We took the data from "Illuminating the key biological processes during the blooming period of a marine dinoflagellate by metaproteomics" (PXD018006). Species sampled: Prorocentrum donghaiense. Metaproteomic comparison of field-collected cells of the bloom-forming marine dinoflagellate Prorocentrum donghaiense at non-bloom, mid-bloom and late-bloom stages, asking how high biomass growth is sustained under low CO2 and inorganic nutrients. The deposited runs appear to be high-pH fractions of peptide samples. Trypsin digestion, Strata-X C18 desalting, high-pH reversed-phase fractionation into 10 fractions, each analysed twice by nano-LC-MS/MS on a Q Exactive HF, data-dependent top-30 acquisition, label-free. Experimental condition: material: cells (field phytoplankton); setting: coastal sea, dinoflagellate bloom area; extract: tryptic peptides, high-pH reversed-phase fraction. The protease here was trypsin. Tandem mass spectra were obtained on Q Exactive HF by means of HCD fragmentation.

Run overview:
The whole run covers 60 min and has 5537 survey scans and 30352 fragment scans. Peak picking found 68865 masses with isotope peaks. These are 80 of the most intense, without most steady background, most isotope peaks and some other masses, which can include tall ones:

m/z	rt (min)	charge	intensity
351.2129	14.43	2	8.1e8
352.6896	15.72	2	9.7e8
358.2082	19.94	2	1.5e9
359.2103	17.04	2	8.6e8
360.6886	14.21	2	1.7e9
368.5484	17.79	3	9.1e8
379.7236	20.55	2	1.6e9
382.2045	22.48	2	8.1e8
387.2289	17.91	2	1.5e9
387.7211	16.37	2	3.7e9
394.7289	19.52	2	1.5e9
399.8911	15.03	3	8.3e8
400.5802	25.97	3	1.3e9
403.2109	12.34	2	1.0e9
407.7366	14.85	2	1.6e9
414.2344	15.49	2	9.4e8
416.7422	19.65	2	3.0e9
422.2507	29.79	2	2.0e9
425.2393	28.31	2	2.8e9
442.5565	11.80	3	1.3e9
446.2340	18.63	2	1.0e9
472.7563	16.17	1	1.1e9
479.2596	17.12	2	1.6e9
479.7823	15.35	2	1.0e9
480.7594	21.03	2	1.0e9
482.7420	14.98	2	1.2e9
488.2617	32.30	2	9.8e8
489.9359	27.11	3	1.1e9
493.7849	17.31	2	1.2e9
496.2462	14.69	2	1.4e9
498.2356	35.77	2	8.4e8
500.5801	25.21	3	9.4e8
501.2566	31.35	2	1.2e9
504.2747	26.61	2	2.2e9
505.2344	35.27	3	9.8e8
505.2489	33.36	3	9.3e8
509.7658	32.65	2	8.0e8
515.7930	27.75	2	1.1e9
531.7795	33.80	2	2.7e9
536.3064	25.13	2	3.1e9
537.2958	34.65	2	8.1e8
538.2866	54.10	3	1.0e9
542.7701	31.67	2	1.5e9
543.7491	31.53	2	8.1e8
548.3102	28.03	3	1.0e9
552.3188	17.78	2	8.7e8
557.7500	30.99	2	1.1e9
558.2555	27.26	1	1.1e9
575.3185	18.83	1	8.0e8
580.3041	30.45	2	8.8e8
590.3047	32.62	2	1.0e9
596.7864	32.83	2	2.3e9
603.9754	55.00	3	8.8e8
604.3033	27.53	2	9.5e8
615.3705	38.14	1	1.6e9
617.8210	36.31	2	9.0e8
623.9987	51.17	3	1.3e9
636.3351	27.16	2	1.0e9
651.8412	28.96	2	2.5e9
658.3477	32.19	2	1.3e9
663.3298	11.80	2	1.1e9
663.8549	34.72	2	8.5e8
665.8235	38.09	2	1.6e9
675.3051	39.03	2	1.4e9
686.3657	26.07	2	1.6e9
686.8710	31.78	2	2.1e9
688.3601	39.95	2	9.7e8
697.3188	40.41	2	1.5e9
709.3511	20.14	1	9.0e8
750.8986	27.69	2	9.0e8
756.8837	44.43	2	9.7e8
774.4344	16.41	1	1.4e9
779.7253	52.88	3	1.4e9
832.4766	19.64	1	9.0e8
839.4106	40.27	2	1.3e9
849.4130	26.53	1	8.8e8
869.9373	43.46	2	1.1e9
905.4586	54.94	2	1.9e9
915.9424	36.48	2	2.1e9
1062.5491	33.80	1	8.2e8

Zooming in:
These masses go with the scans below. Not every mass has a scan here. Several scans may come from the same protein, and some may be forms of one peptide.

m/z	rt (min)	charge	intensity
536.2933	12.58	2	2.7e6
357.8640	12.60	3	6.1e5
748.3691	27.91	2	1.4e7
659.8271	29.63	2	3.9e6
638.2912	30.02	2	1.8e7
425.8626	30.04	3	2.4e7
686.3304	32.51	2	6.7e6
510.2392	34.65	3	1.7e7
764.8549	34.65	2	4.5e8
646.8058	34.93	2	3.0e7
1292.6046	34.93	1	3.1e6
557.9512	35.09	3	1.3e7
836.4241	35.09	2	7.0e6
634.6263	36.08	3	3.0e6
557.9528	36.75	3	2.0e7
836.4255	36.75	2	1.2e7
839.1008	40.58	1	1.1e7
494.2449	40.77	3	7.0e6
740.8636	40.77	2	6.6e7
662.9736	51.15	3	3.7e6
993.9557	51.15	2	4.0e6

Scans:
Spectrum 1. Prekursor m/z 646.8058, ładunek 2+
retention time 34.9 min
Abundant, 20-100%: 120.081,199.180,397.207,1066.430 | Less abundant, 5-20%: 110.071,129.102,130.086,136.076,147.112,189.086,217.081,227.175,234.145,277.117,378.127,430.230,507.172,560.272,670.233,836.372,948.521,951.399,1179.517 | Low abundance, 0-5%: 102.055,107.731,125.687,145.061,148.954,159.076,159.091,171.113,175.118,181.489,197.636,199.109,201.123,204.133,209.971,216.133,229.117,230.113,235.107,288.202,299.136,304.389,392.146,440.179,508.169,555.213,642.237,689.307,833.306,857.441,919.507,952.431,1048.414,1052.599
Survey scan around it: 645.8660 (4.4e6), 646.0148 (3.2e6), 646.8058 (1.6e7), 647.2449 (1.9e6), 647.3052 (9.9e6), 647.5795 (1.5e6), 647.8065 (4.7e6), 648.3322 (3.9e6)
Marked peaks: [(147.112, "y1 +K"), (234.145, "y2 +S"), (397.207, "y3 +Y"), (560.272, "y4 +Y"), (689.307, "y5 +E"), (836.372, "y6 +F"), (951.399, "y7 +D"), (1066.430, "y8 +D"), (1179.517, "y9 +I"), (227.175, "b2 +II"), (129.102, "y1-H2O"), (130.086, "y1-NH3"), (216.133, "y2-H2O"), (1048.414, "y8-H2O"), (199.180, "a2"), (201.123, "int(ID-CO)"), (229.117, "int(ID)"), (277.117, "int(FE)"), (378.127, "int(DDF)"), (392.146, "int(DFE)"), (440.179, "int(FEY)"), (507.172, "int(DDFE)"), (102.055, "imm E"), (120.081, "imm F"), (136.076, "imm Y")]
Rank 1: IIDDFEYYSK [confident, 99%]
Protein: Beta-glucosidase (PCOR1329_LOCUS53743, A0ABN9V1H9, Prorocentrum cordatum)

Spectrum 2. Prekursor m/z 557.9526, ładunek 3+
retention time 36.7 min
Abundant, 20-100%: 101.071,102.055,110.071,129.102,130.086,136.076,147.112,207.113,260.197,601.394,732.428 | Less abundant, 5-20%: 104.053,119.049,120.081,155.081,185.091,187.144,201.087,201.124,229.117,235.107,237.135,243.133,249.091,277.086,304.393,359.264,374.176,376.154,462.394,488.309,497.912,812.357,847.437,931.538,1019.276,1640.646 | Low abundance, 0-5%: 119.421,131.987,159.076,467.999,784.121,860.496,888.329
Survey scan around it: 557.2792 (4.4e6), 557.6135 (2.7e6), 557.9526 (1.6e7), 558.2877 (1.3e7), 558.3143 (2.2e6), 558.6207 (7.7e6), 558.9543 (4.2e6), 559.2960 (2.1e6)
Marked peaks: [(147.112, "y1 +K"), (260.197, "y2 +L"), (359.264, "y3 +V"), (488.309, "y4 +E"), (601.394, "y5 +L"), (732.428, "y6 +M"), (860.496, "y7 +Q"), (931.538, "y8 +A"), (277.086, "b2 +M(+15.99)E"), (376.154, "b3 +V"), (812.357, "b7"), (129.102, "y1-H2O"), (130.086, "y1-NH3"), (249.091, "a2"), (201.087, "int(EA)"), (201.124, "int(EV-CO)"), (229.117, "int(EV)"), (237.135, "int(VH)"), (243.133, "int(LE)"), (374.176, "int(MLE)"), (101.071, "imm Q"), (102.055, "imm E"), (104.053, "imm M"), (110.071, "imm H")]
Rank 1: M(+15.99)EVVHEAQMLEVLK [confident, 99%]
Protein: Phosphoglycerate dehydrogenase (PCOR1329_LOCUS42855, A0ABN9TVY6, Prorocentrum cordatum)

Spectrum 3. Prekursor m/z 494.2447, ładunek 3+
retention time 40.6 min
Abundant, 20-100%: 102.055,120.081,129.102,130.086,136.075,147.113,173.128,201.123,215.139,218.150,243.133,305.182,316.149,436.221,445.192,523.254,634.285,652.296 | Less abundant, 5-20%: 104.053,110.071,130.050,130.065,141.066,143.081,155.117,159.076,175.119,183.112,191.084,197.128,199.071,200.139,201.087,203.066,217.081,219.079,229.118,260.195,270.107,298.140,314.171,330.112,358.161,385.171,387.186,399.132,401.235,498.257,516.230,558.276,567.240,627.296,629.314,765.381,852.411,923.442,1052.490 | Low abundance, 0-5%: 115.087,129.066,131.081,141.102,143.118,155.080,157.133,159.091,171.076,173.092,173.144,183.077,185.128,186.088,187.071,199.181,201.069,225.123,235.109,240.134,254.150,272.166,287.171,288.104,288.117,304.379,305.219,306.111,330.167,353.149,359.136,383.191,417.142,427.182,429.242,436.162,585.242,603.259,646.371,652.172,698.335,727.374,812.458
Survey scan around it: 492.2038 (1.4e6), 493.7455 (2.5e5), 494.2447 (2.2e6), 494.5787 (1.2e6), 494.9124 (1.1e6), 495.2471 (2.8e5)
Marked peaks: [(147.113, "y1 +K"), (218.150, "y2 +A"), (305.182, "y3 +S"), (436.221, "y4 +M"), (523.254, "y5 +S"), (652.296, "y6 +Q(+0.98)"), (765.381, "y7 +I"), (383.191, "y7 2+"), (852.411, "y8 +S"), (923.442, "y9 +A"), (1052.490, "y10 +E"), (201.123, "b2 +IS"), (316.149, "b3 +D"), (558.276, "b5 +LE"), (629.314, "b6 +A"), (129.102, "y1-H2O"), (130.086, "y1-NH3"), (200.139, "y2-H2O"), (287.171, "y3-H2O"), (634.285, "y6-H2O"), (183.112, "b2-H2O"), (298.140, "b3-H2O"), (698.335, "b7-H2O"), (173.128, "a2"), (131.081, "int(AS-CO)"), (141.066, "int(AS-H2O)"), (159.076, "int(AS)"), (173.092, "int(EA-CO)"), (183.077, "int(EA-H2O)"), (191.084, "int(SM-CO)"), (199.071, "int(Q(+0.98)S-H2O)"), (201.069, "int(SM-H2O)"), (201.087, "int(EA)"), (203.066, "int(SD)"), (215.139, "int(LE-CO)"), (217.081, "int(Q(+0.98)S)"), (219.079, "int(SM)"), (225.123, "int(LE-H2O)"), (229.118, "int(DL)"), (243.133, "int(LE)"), (270.107, "int(EAS-H2O)"), (288.117, "int(EAS)"), (306.111, "int(SMS)"), (314.171, "int(LEA)"), (330.167, "int(SIQ(+0.98))"), (358.161, "int(DLE)"), (445.192, "int(SDLE)"), (102.055, "imm E"), (104.053, "imm M")]
Rank 1: ISDLEASIQ(+0.98)SMSAK [confident, 99%]
Protein: Uncharacterized protein (PCOR1329_LOCUS5676, A0ABN9PWI0, Prorocentrum cordatum)

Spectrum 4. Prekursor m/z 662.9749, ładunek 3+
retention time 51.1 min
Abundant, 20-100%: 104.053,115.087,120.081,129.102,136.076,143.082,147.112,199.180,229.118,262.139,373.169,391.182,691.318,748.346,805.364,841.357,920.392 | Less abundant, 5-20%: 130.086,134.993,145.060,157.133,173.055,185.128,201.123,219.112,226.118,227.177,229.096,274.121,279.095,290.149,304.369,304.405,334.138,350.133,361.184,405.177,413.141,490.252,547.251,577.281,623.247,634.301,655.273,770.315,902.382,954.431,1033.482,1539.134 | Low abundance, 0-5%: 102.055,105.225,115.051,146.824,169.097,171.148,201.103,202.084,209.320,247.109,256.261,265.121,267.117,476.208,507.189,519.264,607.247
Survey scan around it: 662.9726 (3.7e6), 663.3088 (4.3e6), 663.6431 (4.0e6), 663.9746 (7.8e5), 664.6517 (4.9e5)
Marked peaks: [(147.112, "y1 +K"), (262.139, "y2 +D"), (391.182, "y3 +E"), (490.252, "y4 +V"), (577.281, "y5 +S"), (634.301, "y6 +G"), (691.318, "y7 +G"), (748.346, "y8 +G"), (805.364, "y9 +G"), (920.392, "y10 +D"), (1033.482, "y11 +I"), (143.082, "b2 +AA"), (274.121, "b3 +M"), (623.247, "b6 +YDA"), (770.315, "b7 +F"), (841.357, "b8 +A"), (954.431, "b9 +L"), (129.102, "y1-H2O"), (130.086, "y1-NH3"), (373.169, "y3-H2O"), (902.382, "y10-H2O"), (115.087, "a2"), (115.051, "int(GG)"), (145.060, "int(GS)"), (157.133, "int(AL-CO)"), (173.055, "int(DG)"), (185.128, "int(AL)"), (199.180, "int(LI-CO)"), (201.123, "int(ID-CO)"), (202.084, "int(GGS)"), (219.112, "int(AF)"), (227.177, "int(LI)"), (229.118, "int(ID)"), (279.095, "int(YD)"), (290.149, "int(AFA)"), (334.138, "int(DAF)"), (350.133, "int(YDA)"), (405.177, "int(DAFA)"), (102.055, "imm E"), (104.053, "imm M"), (120.081, "imm F"), (136.076, "imm Y")]
Rank 1: AAMYDAFALIDGGGGSVEDK [confident, 99%]
Protein: EF-hand domain-containing protein (PCOR1329_LOCUS82967, A0ABN9Y6L0, Prorocentrum cordatum)

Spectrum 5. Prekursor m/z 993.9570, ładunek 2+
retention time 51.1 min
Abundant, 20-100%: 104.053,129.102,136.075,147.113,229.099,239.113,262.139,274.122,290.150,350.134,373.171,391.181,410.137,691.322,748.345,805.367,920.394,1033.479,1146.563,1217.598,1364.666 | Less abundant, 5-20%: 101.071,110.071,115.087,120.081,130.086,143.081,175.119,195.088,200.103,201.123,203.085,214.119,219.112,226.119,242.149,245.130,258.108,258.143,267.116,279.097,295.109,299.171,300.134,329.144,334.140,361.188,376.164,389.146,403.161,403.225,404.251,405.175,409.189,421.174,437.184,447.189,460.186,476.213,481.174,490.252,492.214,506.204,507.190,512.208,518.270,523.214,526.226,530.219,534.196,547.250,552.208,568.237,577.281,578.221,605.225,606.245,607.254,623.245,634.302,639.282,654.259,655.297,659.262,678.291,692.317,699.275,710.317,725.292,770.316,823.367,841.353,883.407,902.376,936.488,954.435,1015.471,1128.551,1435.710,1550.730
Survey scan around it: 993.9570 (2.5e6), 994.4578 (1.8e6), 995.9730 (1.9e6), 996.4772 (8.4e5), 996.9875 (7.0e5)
The same neutral mass as scan 4, in a different charge state and at about the same time. Recurring here: that scan's y4, y5, y6, y7, y8, y9, y10 and y11.
Marked peaks: [(147.113, "y1 +K"), (262.139, "y2 +D"), (391.181, "y3 +E"), (490.252, "y4 +V"), (577.281, "y5 +S"), (634.302, "y6 +G"), (691.322, "y7 +G"), (748.345, "y8 +G"), (805.367, "y9 +G"), (920.394, "y10 +D"), (1033.479, "y11 +I"), (1146.563, "y12 +L"), (1217.598, "y13 +A"), (1364.666, "y14 +F"), (1435.710, "y15 +A"), (1550.730, "y16 +D"), (143.081, "b2 +AA"), (274.122, "b3 +M"), (437.184, "b4 +Y"), (552.208, "b5 +D"), (623.245, "b6 +A"), (770.316, "b7 +F"), (841.353, "b8 +A"), (954.435, "b9 +L"), (129.102, "y1-H2O"), (130.086, "y1-NH3"), (373.171, "y3-H2O"), (902.376, "y10-H2O"), (1015.471, "y11-H2O"), (1128.551, "y12-H2O"), (534.196, "b5-H2O"), (115.087, "a2"), (409.189, "a4"), (203.085, "int(AM)"), (219.112, "int(AF)"), (267.116, "int(MY-CO)"), (279.097, "int(YD)"), (290.150, "int(AFA)"), (295.109, "int(MY)"), (334.140, "int(DAF)"), (350.134, "int(YDA)"), (405.175, "int(DAFA)"), (410.137, "int(MYD)"), (481.174, "int(AMYD)"), (104.053, "imm M"), (120.081, "imm F"), (136.075, "imm Y")]
Rank 1: AAMYDAFALIDGGGGSVEDK [confident, 99%]
Protein: EF-hand domain-containing protein (PCOR1329_LOCUS82967, A0ABN9Y6L0, Prorocentrum cordatum)

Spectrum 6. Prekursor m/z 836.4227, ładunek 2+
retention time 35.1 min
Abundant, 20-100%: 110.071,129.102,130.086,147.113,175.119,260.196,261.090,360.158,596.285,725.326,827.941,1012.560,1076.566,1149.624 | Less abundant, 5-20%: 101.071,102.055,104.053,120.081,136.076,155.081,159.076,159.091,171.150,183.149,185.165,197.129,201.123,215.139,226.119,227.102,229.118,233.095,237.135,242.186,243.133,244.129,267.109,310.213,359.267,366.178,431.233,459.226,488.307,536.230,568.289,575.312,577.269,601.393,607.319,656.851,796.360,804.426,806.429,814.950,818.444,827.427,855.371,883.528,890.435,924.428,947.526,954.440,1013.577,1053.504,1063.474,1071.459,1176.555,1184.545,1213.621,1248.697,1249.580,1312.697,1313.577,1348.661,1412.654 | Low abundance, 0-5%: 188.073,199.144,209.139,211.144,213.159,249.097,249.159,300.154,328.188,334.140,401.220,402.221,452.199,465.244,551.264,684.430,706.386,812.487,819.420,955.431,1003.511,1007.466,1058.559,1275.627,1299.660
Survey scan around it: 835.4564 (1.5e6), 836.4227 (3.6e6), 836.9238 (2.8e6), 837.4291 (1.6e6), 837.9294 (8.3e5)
The same neutral mass as scan 2, in a different charge state, but 2 min earlier. A modification may sit on another residue here, which would move the fragments between the two sites. Recurring here: that scan's y1, y2, y3, y4 and y5.
Marked peaks: [(147.113, "y1 +K"), (260.196, "y2 +L"), (359.267, "y3 +V"), (488.307, "y4 +E"), (601.393, "y5 +L"), (947.526, "y8 +AQM(+15.99)"), (1076.566, "y9 +E"), (1213.621, "y10 +H"), (607.319, "y10 2+"), (1312.697, "y11 +V"), (656.851, "y11 2+"), (706.386, "y12 2+ +V"), (261.090, "b2 +ME"), (360.158, "b3 +V"), (459.226, "b4 +V"), (596.285, "b5 +H"), (725.326, "b6 +E"), (796.360, "b7 +A"), (924.428, "b8 +Q"), (1071.459, "b9 +M(+15.99)"), (536.230, "b9 2+"), (1184.545, "b10 +L"), (1313.577, "b11 +E"), (1412.654, "b12 +V"), (129.102, "y1-H2O"), (130.086, "y1-NH3"), (242.186, "y2-H2O"), (684.430, "y6-CH4SO"), (812.487, "y7-CH4SO"), (883.528, "y8-CH4SO"), (1012.560, "y9-CH4SO"), (1058.559, "y9-H2O"), (1149.624, "y10-CH4SO"), (575.312, "y10-CH4SO 2+"), (1248.697, "y11-CH4SO"), (1007.466, "b9-CH4SO"), (1249.580, "b11-CH4SO"), (1348.661, "b12-CH4SO"), (233.095, "a2"), (431.233, "a4"), (568.289, "a5"), (804.426, "precursor-CH4SO 2+"), (827.427, "precursor-H2O 2+"), (171.150, "int(VV-CO)"), (185.165, "int(VL-CO)"), (199.144, "int(VV)"), (201.123, "int(EV-CO)"), (209.139, "int(VH-CO)"), (213.159, "int(VL)"), (215.139, "int(LE-CO)"), (229.118, "int(EV)"), (237.135, "int(VH)"), (243.133, "int(LE)"), (249.097, "int(HE-H2O)"), (267.109, "int(HE)"), (328.188, "int(EVV)"), (366.178, "int(VHE)"), (465.244, "int(EVVH)"), (101.071, "imm Q"), (102.055, "imm E"), (104.053, "imm M"), (110.071, "imm H")]
Rank 1: MEVVHEAQM(+15.99)LEVLK [confident, 99%]
Protein: Phosphoglycerate dehydrogenase (PCOR1329_LOCUS42855, A0ABN9TVY6, Prorocentrum cordatum)

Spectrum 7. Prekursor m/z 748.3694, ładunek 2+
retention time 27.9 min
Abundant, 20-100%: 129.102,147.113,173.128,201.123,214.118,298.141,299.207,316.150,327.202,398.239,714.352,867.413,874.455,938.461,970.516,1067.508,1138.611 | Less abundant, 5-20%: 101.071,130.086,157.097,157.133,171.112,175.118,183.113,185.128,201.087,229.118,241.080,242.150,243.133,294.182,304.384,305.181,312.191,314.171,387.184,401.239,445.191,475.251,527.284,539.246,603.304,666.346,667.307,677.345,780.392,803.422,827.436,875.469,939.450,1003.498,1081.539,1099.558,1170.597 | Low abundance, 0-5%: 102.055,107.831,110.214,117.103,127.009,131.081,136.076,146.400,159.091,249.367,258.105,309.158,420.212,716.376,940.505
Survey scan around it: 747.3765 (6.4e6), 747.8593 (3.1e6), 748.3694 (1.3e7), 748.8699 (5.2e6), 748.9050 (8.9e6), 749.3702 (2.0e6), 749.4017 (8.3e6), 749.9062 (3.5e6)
Against scan 3, this peptide measures about 15.01 Da heavier. The peaks in common include scan 3's b2, b3, y1 and y3. Shifted by that mass: scan 3's y6 to 667.307, y7 to 780.392, y9 to 938.461, y10 to 1067.508.
Marked peaks: [(147.113, "y1 +K"), (305.181, "y3 +SA"), (539.246, "y5 +SM(+15.99)"), (667.307, "y6 +Q"), (780.392, "y7 +I"), (938.461, "y9 +AS"), (1067.508, "y10 +E"), (201.123, "b2 +IS"), (316.150, "b3 +D"), (129.102, "y1-H2O"), (130.086, "y1-NH3"), (475.251, "y5-CH4SO"), (603.304, "y6-CH4SO"), (803.422, "y8-CH4SO"), (1003.498, "y10-CH4SO"), (183.113, "b2-H2O"), (298.141, "b3-H2O"), (173.128, "a2"), (314.171, "int(LEA)"), (445.191, "int(SDLE)"), (101.071, "imm Q"), (102.055, "imm E")]
Rank 1: ISDLEASIQSM(+15.99)SAK [confident, 99%]
Protein: Uncharacterized protein (PCOR1329_LOCUS5676, A0ABN9PWI0, Prorocentrum cordatum)

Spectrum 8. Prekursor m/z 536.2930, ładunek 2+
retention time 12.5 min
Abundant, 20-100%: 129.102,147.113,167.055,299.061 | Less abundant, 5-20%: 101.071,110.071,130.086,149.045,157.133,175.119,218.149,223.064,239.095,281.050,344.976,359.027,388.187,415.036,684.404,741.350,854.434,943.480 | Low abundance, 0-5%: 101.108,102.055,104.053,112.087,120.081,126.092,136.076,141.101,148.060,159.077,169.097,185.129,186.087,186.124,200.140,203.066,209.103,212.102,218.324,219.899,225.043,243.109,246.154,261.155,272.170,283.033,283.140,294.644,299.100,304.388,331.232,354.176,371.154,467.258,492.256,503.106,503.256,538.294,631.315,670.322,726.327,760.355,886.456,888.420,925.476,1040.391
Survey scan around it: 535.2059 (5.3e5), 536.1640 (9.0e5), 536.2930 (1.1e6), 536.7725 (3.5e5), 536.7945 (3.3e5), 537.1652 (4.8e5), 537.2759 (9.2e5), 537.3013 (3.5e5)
Marked peaks: [(147.113, "y1 +K"), (218.149, "y2 +A"), (331.232, "y3 +L"), (684.404, "y7"), (886.456, "y9 +SD"), (943.480, "y10 +G"), (186.124, "b2 +KG"), (388.187, "b4 +SD"), (670.322, "b7 +PNA"), (741.350, "b8 +A"), (854.434, "b9 +L"), (925.476, "b10 +A"), (129.102, "y1-H2O"), (130.086, "y1-NH3"), (200.140, "y2-H2O"), (169.097, "b2-NH3"), (371.154, "b4-NH3"), (101.108, "a1"), (283.140, "int(PNA)"), (354.176, "int(PNAA)"), (467.258, "int(PNAAL)"), (538.294, "int(PNAALA)")]
Rank 1: KGSDPNAALAK [confident, 99%]
Protein: Uncharacterized protein (PCOR1329_LOCUS26829, A0ABN9X879, Prorocentrum cordatum)

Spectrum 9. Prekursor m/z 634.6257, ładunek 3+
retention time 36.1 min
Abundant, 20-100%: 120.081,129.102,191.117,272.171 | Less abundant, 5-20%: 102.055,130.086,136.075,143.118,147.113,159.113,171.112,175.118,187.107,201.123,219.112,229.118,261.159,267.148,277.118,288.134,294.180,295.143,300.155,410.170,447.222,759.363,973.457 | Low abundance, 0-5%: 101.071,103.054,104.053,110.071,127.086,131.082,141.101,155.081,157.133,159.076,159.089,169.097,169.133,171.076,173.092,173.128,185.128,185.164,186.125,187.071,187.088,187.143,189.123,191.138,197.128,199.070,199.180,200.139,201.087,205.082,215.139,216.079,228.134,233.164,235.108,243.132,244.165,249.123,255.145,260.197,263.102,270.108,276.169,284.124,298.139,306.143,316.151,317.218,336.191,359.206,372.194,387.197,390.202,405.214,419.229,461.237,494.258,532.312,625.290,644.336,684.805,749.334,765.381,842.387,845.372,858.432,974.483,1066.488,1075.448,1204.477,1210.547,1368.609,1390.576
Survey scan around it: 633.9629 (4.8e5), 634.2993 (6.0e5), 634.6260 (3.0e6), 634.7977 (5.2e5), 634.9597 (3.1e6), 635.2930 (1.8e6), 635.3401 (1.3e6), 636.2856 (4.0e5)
Marked peaks: [(147.113, "y1 +K"), (294.180, "y2 +F"), (494.258, "y4 +AE"), (765.381, "y6 +RD"), (1066.488, "y8 +WD"), (1210.547, "y10 +GS"), (1368.609, "y12 +SA"), (684.805, "y12 2+"), (842.387, "y15 2+ +SVE"), (219.112, "b2 +AF"), (306.143, "b3 +S"), (405.214, "b4 +V"), (749.334, "b8"), (129.102, "y1-H2O"), (130.086, "y1-NH3"), (276.169, "y2-H2O"), (288.134, "b3-H2O"), (387.197, "b4-H2O"), (1390.576, "b13-H2O"), (191.117, "a2"), (298.139, "int(SVE-H2O)"), (316.151, "int(SVE)"), (102.055, "imm E"), (120.081, "imm F"), (159.089, "imm W")]
Rank 1: AFSVESAGSWDRDAEFK [confident, 99%]
Protein: Bacterial Pleckstrin homology domain-containing protein (PCOR1329_LOCUS45660, A0ABN9U803, Prorocentrum cordatum)

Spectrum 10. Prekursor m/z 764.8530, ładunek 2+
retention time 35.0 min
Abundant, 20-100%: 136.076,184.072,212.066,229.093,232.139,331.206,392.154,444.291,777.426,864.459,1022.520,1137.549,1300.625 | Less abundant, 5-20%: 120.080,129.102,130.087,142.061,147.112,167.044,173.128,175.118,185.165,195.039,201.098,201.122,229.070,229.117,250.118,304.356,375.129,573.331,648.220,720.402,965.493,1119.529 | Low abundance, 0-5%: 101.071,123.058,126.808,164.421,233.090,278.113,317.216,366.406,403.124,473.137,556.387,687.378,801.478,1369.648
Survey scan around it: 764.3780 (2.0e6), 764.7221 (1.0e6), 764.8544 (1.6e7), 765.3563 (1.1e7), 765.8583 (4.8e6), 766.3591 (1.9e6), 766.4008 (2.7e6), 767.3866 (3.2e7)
Marked peaks: [(175.118, "y1 +R"), (232.139, "y2 +G"), (331.206, "y3 +V"), (444.291, "y4 +L"), (573.331, "y5 +E"), (720.402, "y6 +F"), (777.426, "y7 +G"), (864.459, "y8 +S"), (965.493, "y9 +T"), (1022.520, "y10 +G"), (1137.549, "y11 +D"), (1300.625, "y12 +Y"), (229.093, "b2 +NN"), (392.154, "b3 +Y"), (1119.529, "y11-H2O"), (212.066, "b2-NH3"), (375.129, "b3-NH3"), (648.220, "b6-NH3"), (201.098, "a2"), (250.118, "int(NY-CO)"), (278.113, "int(NY)"), (120.080, "imm F"), (136.076, "imm Y")]
Rank 1: NNYDGTSGFELVGR [confident, 99%]
Protein: Phosphoglycerate dehydrogenase (PCOR1329_LOCUS42855, A0ABN9TVY6, Prorocentrum cordatum)

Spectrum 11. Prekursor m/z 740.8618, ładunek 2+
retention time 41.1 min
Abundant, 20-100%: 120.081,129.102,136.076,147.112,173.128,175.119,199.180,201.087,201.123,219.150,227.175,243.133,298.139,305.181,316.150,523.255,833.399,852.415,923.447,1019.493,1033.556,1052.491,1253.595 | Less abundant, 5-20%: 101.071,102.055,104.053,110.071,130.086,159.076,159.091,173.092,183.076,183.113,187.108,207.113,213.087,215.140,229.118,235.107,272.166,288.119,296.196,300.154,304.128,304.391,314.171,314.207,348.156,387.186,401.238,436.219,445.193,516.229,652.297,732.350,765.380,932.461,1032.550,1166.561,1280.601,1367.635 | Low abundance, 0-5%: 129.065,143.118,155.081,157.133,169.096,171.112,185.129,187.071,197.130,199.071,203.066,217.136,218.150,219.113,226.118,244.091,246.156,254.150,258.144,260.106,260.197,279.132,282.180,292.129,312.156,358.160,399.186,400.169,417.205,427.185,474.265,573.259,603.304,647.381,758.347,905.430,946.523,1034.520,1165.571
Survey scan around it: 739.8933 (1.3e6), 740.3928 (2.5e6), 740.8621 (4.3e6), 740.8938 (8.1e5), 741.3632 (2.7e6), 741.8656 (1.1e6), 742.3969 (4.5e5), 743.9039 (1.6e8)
The same neutral mass as scan 3, in a different charge state and at about the same time. Shared peaks include that scan's y3, y4, y5, y6, y7, y8, y9 and y10.
Marked peaks: [(147.112, "y1 +K"), (218.150, "y2 +A"), (305.181, "y3 +S"), (436.219, "y4 +M"), (523.255, "y5 +S"), (652.297, "y6 +Q(+0.98)"), (765.380, "y7 +I"), (852.415, "y8 +S"), (923.447, "y9 +A"), (1052.491, "y10 +E"), (1165.571, "y11 +L"), (1280.601, "y12 +D"), (1367.635, "y13 +S"), (201.123, "b2 +IS"), (316.150, "b3 +D"), (129.102, "y1-H2O"), (130.086, "y1-NH3"), (905.430, "y9-H2O"), (183.113, "b2-H2O"), (298.139, "b3-H2O"), (173.128, "a2"), (732.350, "precursor-NH3 2+"), (288.119, "int(EAS)"), (314.171, "int(LEA)"), (358.160, "int(DLE)"), (445.193, "int(SDLE)"), (102.055, "imm E"), (104.053, "imm M")]
Rank 1: ISDLEASIQ(+0.98)SMSAK [confident, 99%]
Protein: Uncharacterized protein (PCOR1329_LOCUS5676, A0ABN9PWI0, Prorocentrum cordatum)

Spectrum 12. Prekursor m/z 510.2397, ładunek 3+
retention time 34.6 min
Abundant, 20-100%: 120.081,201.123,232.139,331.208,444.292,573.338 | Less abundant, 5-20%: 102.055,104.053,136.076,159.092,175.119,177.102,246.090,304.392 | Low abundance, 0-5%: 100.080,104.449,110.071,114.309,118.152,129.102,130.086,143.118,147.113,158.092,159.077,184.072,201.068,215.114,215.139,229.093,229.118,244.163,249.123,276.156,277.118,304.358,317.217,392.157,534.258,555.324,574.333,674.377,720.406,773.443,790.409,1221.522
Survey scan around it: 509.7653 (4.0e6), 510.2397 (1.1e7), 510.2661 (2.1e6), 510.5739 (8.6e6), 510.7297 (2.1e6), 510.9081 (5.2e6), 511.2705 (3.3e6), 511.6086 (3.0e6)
The same neutral mass as scan 10, in a different charge state and at about the same time. Shared peaks include that scan's b2, b3, y1, y2, y3, y4, y5 and y6.
Marked peaks: [(175.119, "y1 +R"), (232.139, "y2 +G"), (331.208, "y3 +V"), (444.292, "y4 +L"), (573.338, "y5 +E"), (720.406, "y6 +F"), (229.093, "b2 +NN"), (392.157, "b3 +Y"), (158.092, "y1-NH3"), (215.114, "y2-NH3"), (555.324, "y5-H2O"), (159.077, "int(GT)"), (249.123, "int(FE-CO)"), (277.118, "int(FE)"), (102.055, "imm E"), (120.081, "imm F"), (136.076, "imm Y")]
Rank 1: NNYDGTSGFELVGR [confident, 99%]
Protein: Phosphoglycerate dehydrogenase (PCOR1329_LOCUS42855, A0ABN9TVY6, Prorocentrum cordatum)

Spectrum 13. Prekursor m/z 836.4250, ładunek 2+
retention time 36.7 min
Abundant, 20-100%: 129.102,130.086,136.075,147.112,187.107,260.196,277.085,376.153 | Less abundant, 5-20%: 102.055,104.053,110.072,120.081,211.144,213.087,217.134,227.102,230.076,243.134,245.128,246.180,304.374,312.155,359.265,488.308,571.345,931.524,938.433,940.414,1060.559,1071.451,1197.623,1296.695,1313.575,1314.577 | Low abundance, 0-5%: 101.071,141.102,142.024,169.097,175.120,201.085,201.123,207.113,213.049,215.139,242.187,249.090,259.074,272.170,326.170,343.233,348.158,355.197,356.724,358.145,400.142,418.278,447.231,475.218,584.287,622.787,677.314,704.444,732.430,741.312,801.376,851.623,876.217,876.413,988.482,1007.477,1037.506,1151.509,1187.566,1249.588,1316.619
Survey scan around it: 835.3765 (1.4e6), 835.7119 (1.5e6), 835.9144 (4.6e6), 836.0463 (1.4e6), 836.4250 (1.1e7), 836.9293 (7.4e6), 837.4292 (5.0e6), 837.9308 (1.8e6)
The same neutral mass as scan 2, in a different charge state and at about the same time. Recurring here: that scan's b2, b3, y1, y2, y3, y4, y6 and y8.
Marked peaks: [(147.112, "y1 +K"), (260.196, "y2 +L"), (359.265, "y3 +V"), (488.308, "y4 +E"), (732.430, "y6 +ML"), (931.524, "y8 +AQ"), (1060.559, "y9 +E"), (1197.623, "y10 +H"), (1296.695, "y11 +V"), (277.085, "b2 +M(+15.99)E"), (376.153, "b3 +V"), (475.218, "b4 +V"), (741.312, "b6 +HE"), (940.414, "b8 +AQ"), (1071.451, "b9 +M"), (1313.575, "b11 +LE"), (129.102, "y1-H2O"), (130.086, "y1-NH3"), (242.187, "y2-H2O"), (213.087, "b2-CH4SO"), (259.074, "b2-H2O"), (312.155, "b3-CH4SO"), (358.145, "b3-H2O"), (876.413, "b8-CH4SO"), (1249.588, "b11-CH4SO"), (249.090, "a2"), (348.158, "a3"), (201.085, "int(EA)"), (215.139, "int(LE-CO)"), (243.134, "int(LE)"), (101.071, "imm Q"), (102.055, "imm E"), (104.053, "imm M"), (110.072, "imm H"), (1314.577, "b11 iso1")]
Rank 1: M(+15.99)EVVHEAQMLEVLK [confident, 99%]
Protein: Phosphoglycerate dehydrogenase (PCOR1329_LOCUS42855, A0ABN9TVY6, Prorocentrum cordatum)

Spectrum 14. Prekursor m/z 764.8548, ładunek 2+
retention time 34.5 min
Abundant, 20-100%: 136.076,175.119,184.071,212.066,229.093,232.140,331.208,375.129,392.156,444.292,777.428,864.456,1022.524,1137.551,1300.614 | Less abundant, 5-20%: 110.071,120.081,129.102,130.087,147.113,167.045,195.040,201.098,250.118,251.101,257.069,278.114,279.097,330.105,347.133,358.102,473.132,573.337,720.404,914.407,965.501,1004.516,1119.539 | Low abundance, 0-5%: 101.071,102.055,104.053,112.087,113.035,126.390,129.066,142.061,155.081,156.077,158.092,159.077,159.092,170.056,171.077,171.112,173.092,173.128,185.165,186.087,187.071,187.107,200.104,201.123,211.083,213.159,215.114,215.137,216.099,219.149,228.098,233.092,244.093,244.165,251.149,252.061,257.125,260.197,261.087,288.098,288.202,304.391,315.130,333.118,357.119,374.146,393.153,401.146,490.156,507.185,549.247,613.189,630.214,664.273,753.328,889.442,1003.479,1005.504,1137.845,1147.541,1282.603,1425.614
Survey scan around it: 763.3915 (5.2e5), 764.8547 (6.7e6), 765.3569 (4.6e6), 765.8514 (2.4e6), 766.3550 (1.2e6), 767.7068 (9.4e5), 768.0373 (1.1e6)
The same neutral mass as scan 12, at another charge and at about the same time. Recurring here: scan 12's b2, b3, y1, y2, y3, y4, y5 and y6.
Marked peaks: [(175.119, "y1 +R"), (232.140, "y2 +G"), (331.208, "y3 +V"), (444.292, "y4 +L"), (573.337, "y5 +E"), (720.404, "y6 +F"), (777.428, "y7 +G"), (864.456, "y8 +S"), (965.501, "y9 +T"), (1022.524, "y10 +G"), (1137.551, "y11 +D"), (1300.614, "y12 +Y"), (229.093, "b2 +NN"), (392.156, "b3 +Y"), (507.185, "b4 +D"), (158.092, "y1-NH3"), (215.114, "y2-NH3"), (1004.516, "y10-H2O"), (1005.504, "y10-NH3"), (1119.539, "y11-H2O"), (1282.603, "y12-H2O"), (211.083, "b2-H2O"), (212.066, "b2-NH3"), (374.146, "b3-H2O"), (375.129, "b3-NH3"), (490.156, "b4-NH3"), (201.098, "a2"), (159.077, "int(GT)"), (185.165, "int(LV-CO)"), (213.159, "int(LV)"), (250.118, "int(NY-CO)"), (251.101, "int(YD-CO)"), (278.114, "int(NY)"), (279.097, "int(YD)"), (102.055, "imm E"), (112.087, "imm R-NH3"), (120.081, "imm F"), (136.076, "imm Y")]
Rank 1: NNYDGTSGFELVGR [confident, 99%]
Protein: Phosphoglycerate dehydrogenase (PCOR1329_LOCUS42855, A0ABN9TVY6, Prorocentrum cordatum)

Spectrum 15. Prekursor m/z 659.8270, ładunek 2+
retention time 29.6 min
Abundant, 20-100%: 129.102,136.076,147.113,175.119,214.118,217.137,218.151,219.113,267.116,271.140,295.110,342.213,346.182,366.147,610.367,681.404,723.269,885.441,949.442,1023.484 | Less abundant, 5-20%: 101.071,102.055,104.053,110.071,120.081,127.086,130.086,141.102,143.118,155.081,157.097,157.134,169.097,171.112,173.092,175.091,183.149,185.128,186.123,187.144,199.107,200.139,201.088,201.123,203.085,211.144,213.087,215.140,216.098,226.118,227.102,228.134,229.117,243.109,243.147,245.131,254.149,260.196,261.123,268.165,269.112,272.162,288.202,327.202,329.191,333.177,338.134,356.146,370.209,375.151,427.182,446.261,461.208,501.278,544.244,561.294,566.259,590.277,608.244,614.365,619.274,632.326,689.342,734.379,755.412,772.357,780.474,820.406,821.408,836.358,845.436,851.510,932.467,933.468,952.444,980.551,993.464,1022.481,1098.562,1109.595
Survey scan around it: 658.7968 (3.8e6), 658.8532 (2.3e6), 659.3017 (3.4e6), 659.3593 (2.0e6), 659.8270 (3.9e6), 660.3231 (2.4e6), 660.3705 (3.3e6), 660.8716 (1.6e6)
Marked peaks: [(175.119, "y1 +R"), (346.182, "y3 +GN"), (461.208, "y4 +N(+0.98)"), (608.244, "y5 +M(+15.99)"), (723.269, "y6 +D"), (836.358, "y7 +L"), (949.442, "y8 +L"), (157.097, "b2 +GV"), (214.118, "b3 +G"), (271.140, "b4 +G"), (370.209, "b5 +V"), (544.244, "y5-CH4SO"), (772.357, "y7-CH4SO"), (885.441, "y8-CH4SO"), (129.102, "a2"), (186.123, "a3"), (243.147, "a4"), (342.213, "a5"), (104.053, "imm M")]
Rank 1: GVGGVLLDM(+15.99)N(+0.98)GNR [confident, 98%]
Protein: FAD-dependent oxidoreductase 2 FAD-binding domain-containing protein (PCOR1329_LOCUS382, A0ABN9P9B8, Prorocentrum cordatum)

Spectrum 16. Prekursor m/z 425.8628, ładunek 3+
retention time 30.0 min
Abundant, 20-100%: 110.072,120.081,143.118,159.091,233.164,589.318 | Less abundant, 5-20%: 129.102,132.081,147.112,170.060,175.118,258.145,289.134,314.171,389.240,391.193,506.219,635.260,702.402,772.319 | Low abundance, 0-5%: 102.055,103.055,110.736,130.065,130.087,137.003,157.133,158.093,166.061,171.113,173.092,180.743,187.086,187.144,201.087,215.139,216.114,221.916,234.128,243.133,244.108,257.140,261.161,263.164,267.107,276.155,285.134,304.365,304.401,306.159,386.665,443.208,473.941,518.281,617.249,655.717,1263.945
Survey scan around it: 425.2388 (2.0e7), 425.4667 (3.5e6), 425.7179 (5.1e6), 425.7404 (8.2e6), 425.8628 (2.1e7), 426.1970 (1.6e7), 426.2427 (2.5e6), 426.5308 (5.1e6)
Marked peaks: [(175.118, "y1 +R"), (391.193, "y3 +SE"), (506.219, "y4 +D"), (635.260, "y5 +E"), (772.319, "y6 +H"), (386.665, "y6 2+"), (171.113, "b2 +GL"), (158.093, "y1-NH3"), (617.249, "y5-H2O"), (143.118, "a2"), (257.140, "int(FH-CO)"), (267.107, "int(HE)"), (285.134, "int(FH)"), (102.055, "imm E"), (110.072, "imm H"), (120.081, "imm F"), (159.091, "imm W")]
Rank 1: GLWFHEDSER [fairly confident, 90%]
Protein: Uncharacterized protein (PCOR1329_LOCUS25322, A0ABN9S093, Prorocentrum cordatum)

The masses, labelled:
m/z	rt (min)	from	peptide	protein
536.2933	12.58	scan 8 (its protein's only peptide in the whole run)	KGSDPNAALAK	Uncharacterized protein (A0ABN9X879) (rests on one peptide)
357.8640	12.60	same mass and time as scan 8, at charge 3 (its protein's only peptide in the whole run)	KGSDPNAALAK	Uncharacterized protein (A0ABN9X879) (rests on one peptide)
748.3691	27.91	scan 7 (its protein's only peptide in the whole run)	ISDLEASIQSM(+15.99)SAK	Uncharacterized protein (A0ABN9PWI0) (rests on one peptide)
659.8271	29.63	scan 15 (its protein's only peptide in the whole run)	GVGGVLLDM(+15.99)N(+0.98)GNR	FAD-dependent oxidoreductase 2 FAD-binding domain-containing protein (A0ABN9P9B8) (rests on one peptide)
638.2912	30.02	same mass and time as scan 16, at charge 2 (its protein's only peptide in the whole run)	GLWFHEDSER	Uncharacterized protein (A0ABN9S093) (rests on one peptide)
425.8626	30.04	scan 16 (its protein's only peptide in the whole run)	GLWFHEDSER	Uncharacterized protein (A0ABN9S093) (rests on one peptide)
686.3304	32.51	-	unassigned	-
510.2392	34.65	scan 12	NNYDGTSGFELVGR	Phosphoglycerate dehydrogenase (A0ABN9TVY6)
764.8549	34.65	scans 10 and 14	NNYDGTSGFELVGR	Phosphoglycerate dehydrogenase (A0ABN9TVY6)
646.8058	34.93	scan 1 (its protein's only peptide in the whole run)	IIDDFEYYSK	Beta-glucosidase (A0ABN9V1H9) (rests on one peptide)
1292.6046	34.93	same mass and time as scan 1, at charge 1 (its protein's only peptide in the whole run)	IIDDFEYYSK	Beta-glucosidase (A0ABN9V1H9) (rests on one peptide)
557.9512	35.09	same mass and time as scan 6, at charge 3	MEVVHEAQM(+15.99)LEVLK	Phosphoglycerate dehydrogenase (A0ABN9TVY6)
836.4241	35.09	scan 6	MEVVHEAQM(+15.99)LEVLK	Phosphoglycerate dehydrogenase (A0ABN9TVY6)
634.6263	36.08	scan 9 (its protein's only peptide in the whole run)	AFSVESAGSWDRDAEFK	Bacterial Pleckstrin homology domain-containing protein (A0ABN9U803) (rests on one peptide)
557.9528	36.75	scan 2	M(+15.99)EVVHEAQMLEVLK	Phosphoglycerate dehydrogenase (A0ABN9TVY6)
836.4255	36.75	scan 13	M(+15.99)EVVHEAQMLEVLK	Phosphoglycerate dehydrogenase (A0ABN9TVY6)
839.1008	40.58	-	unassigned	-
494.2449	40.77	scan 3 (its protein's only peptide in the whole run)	ISDLEASIQ(+0.98)SMSAK	Uncharacterized protein (A0ABN9PWI0) (rests on one peptide)
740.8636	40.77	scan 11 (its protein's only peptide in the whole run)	ISDLEASIQ(+0.98)SMSAK	Uncharacterized protein (A0ABN9PWI0) (rests on one peptide)
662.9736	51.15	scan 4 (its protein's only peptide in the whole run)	AAMYDAFALIDGGGGSVEDK	EF-hand domain-containing protein (A0ABN9Y6L0) (rests on one peptide)
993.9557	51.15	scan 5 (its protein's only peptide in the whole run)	AAMYDAFALIDGGGGSVEDK	EF-hand domain-containing protein (A0ABN9Y6L0) (rests on one peptide)

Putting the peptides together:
- Scans 2, 6, 10, 12, 13 and 14: 2 peptides of Phosphoglycerate dehydrogenase (PCOR1329_LOCUS42855, A0ABN9TVY6, Prorocentrum cordatum). These scans cover residues 128-141 and 232-245 of its 317 residues.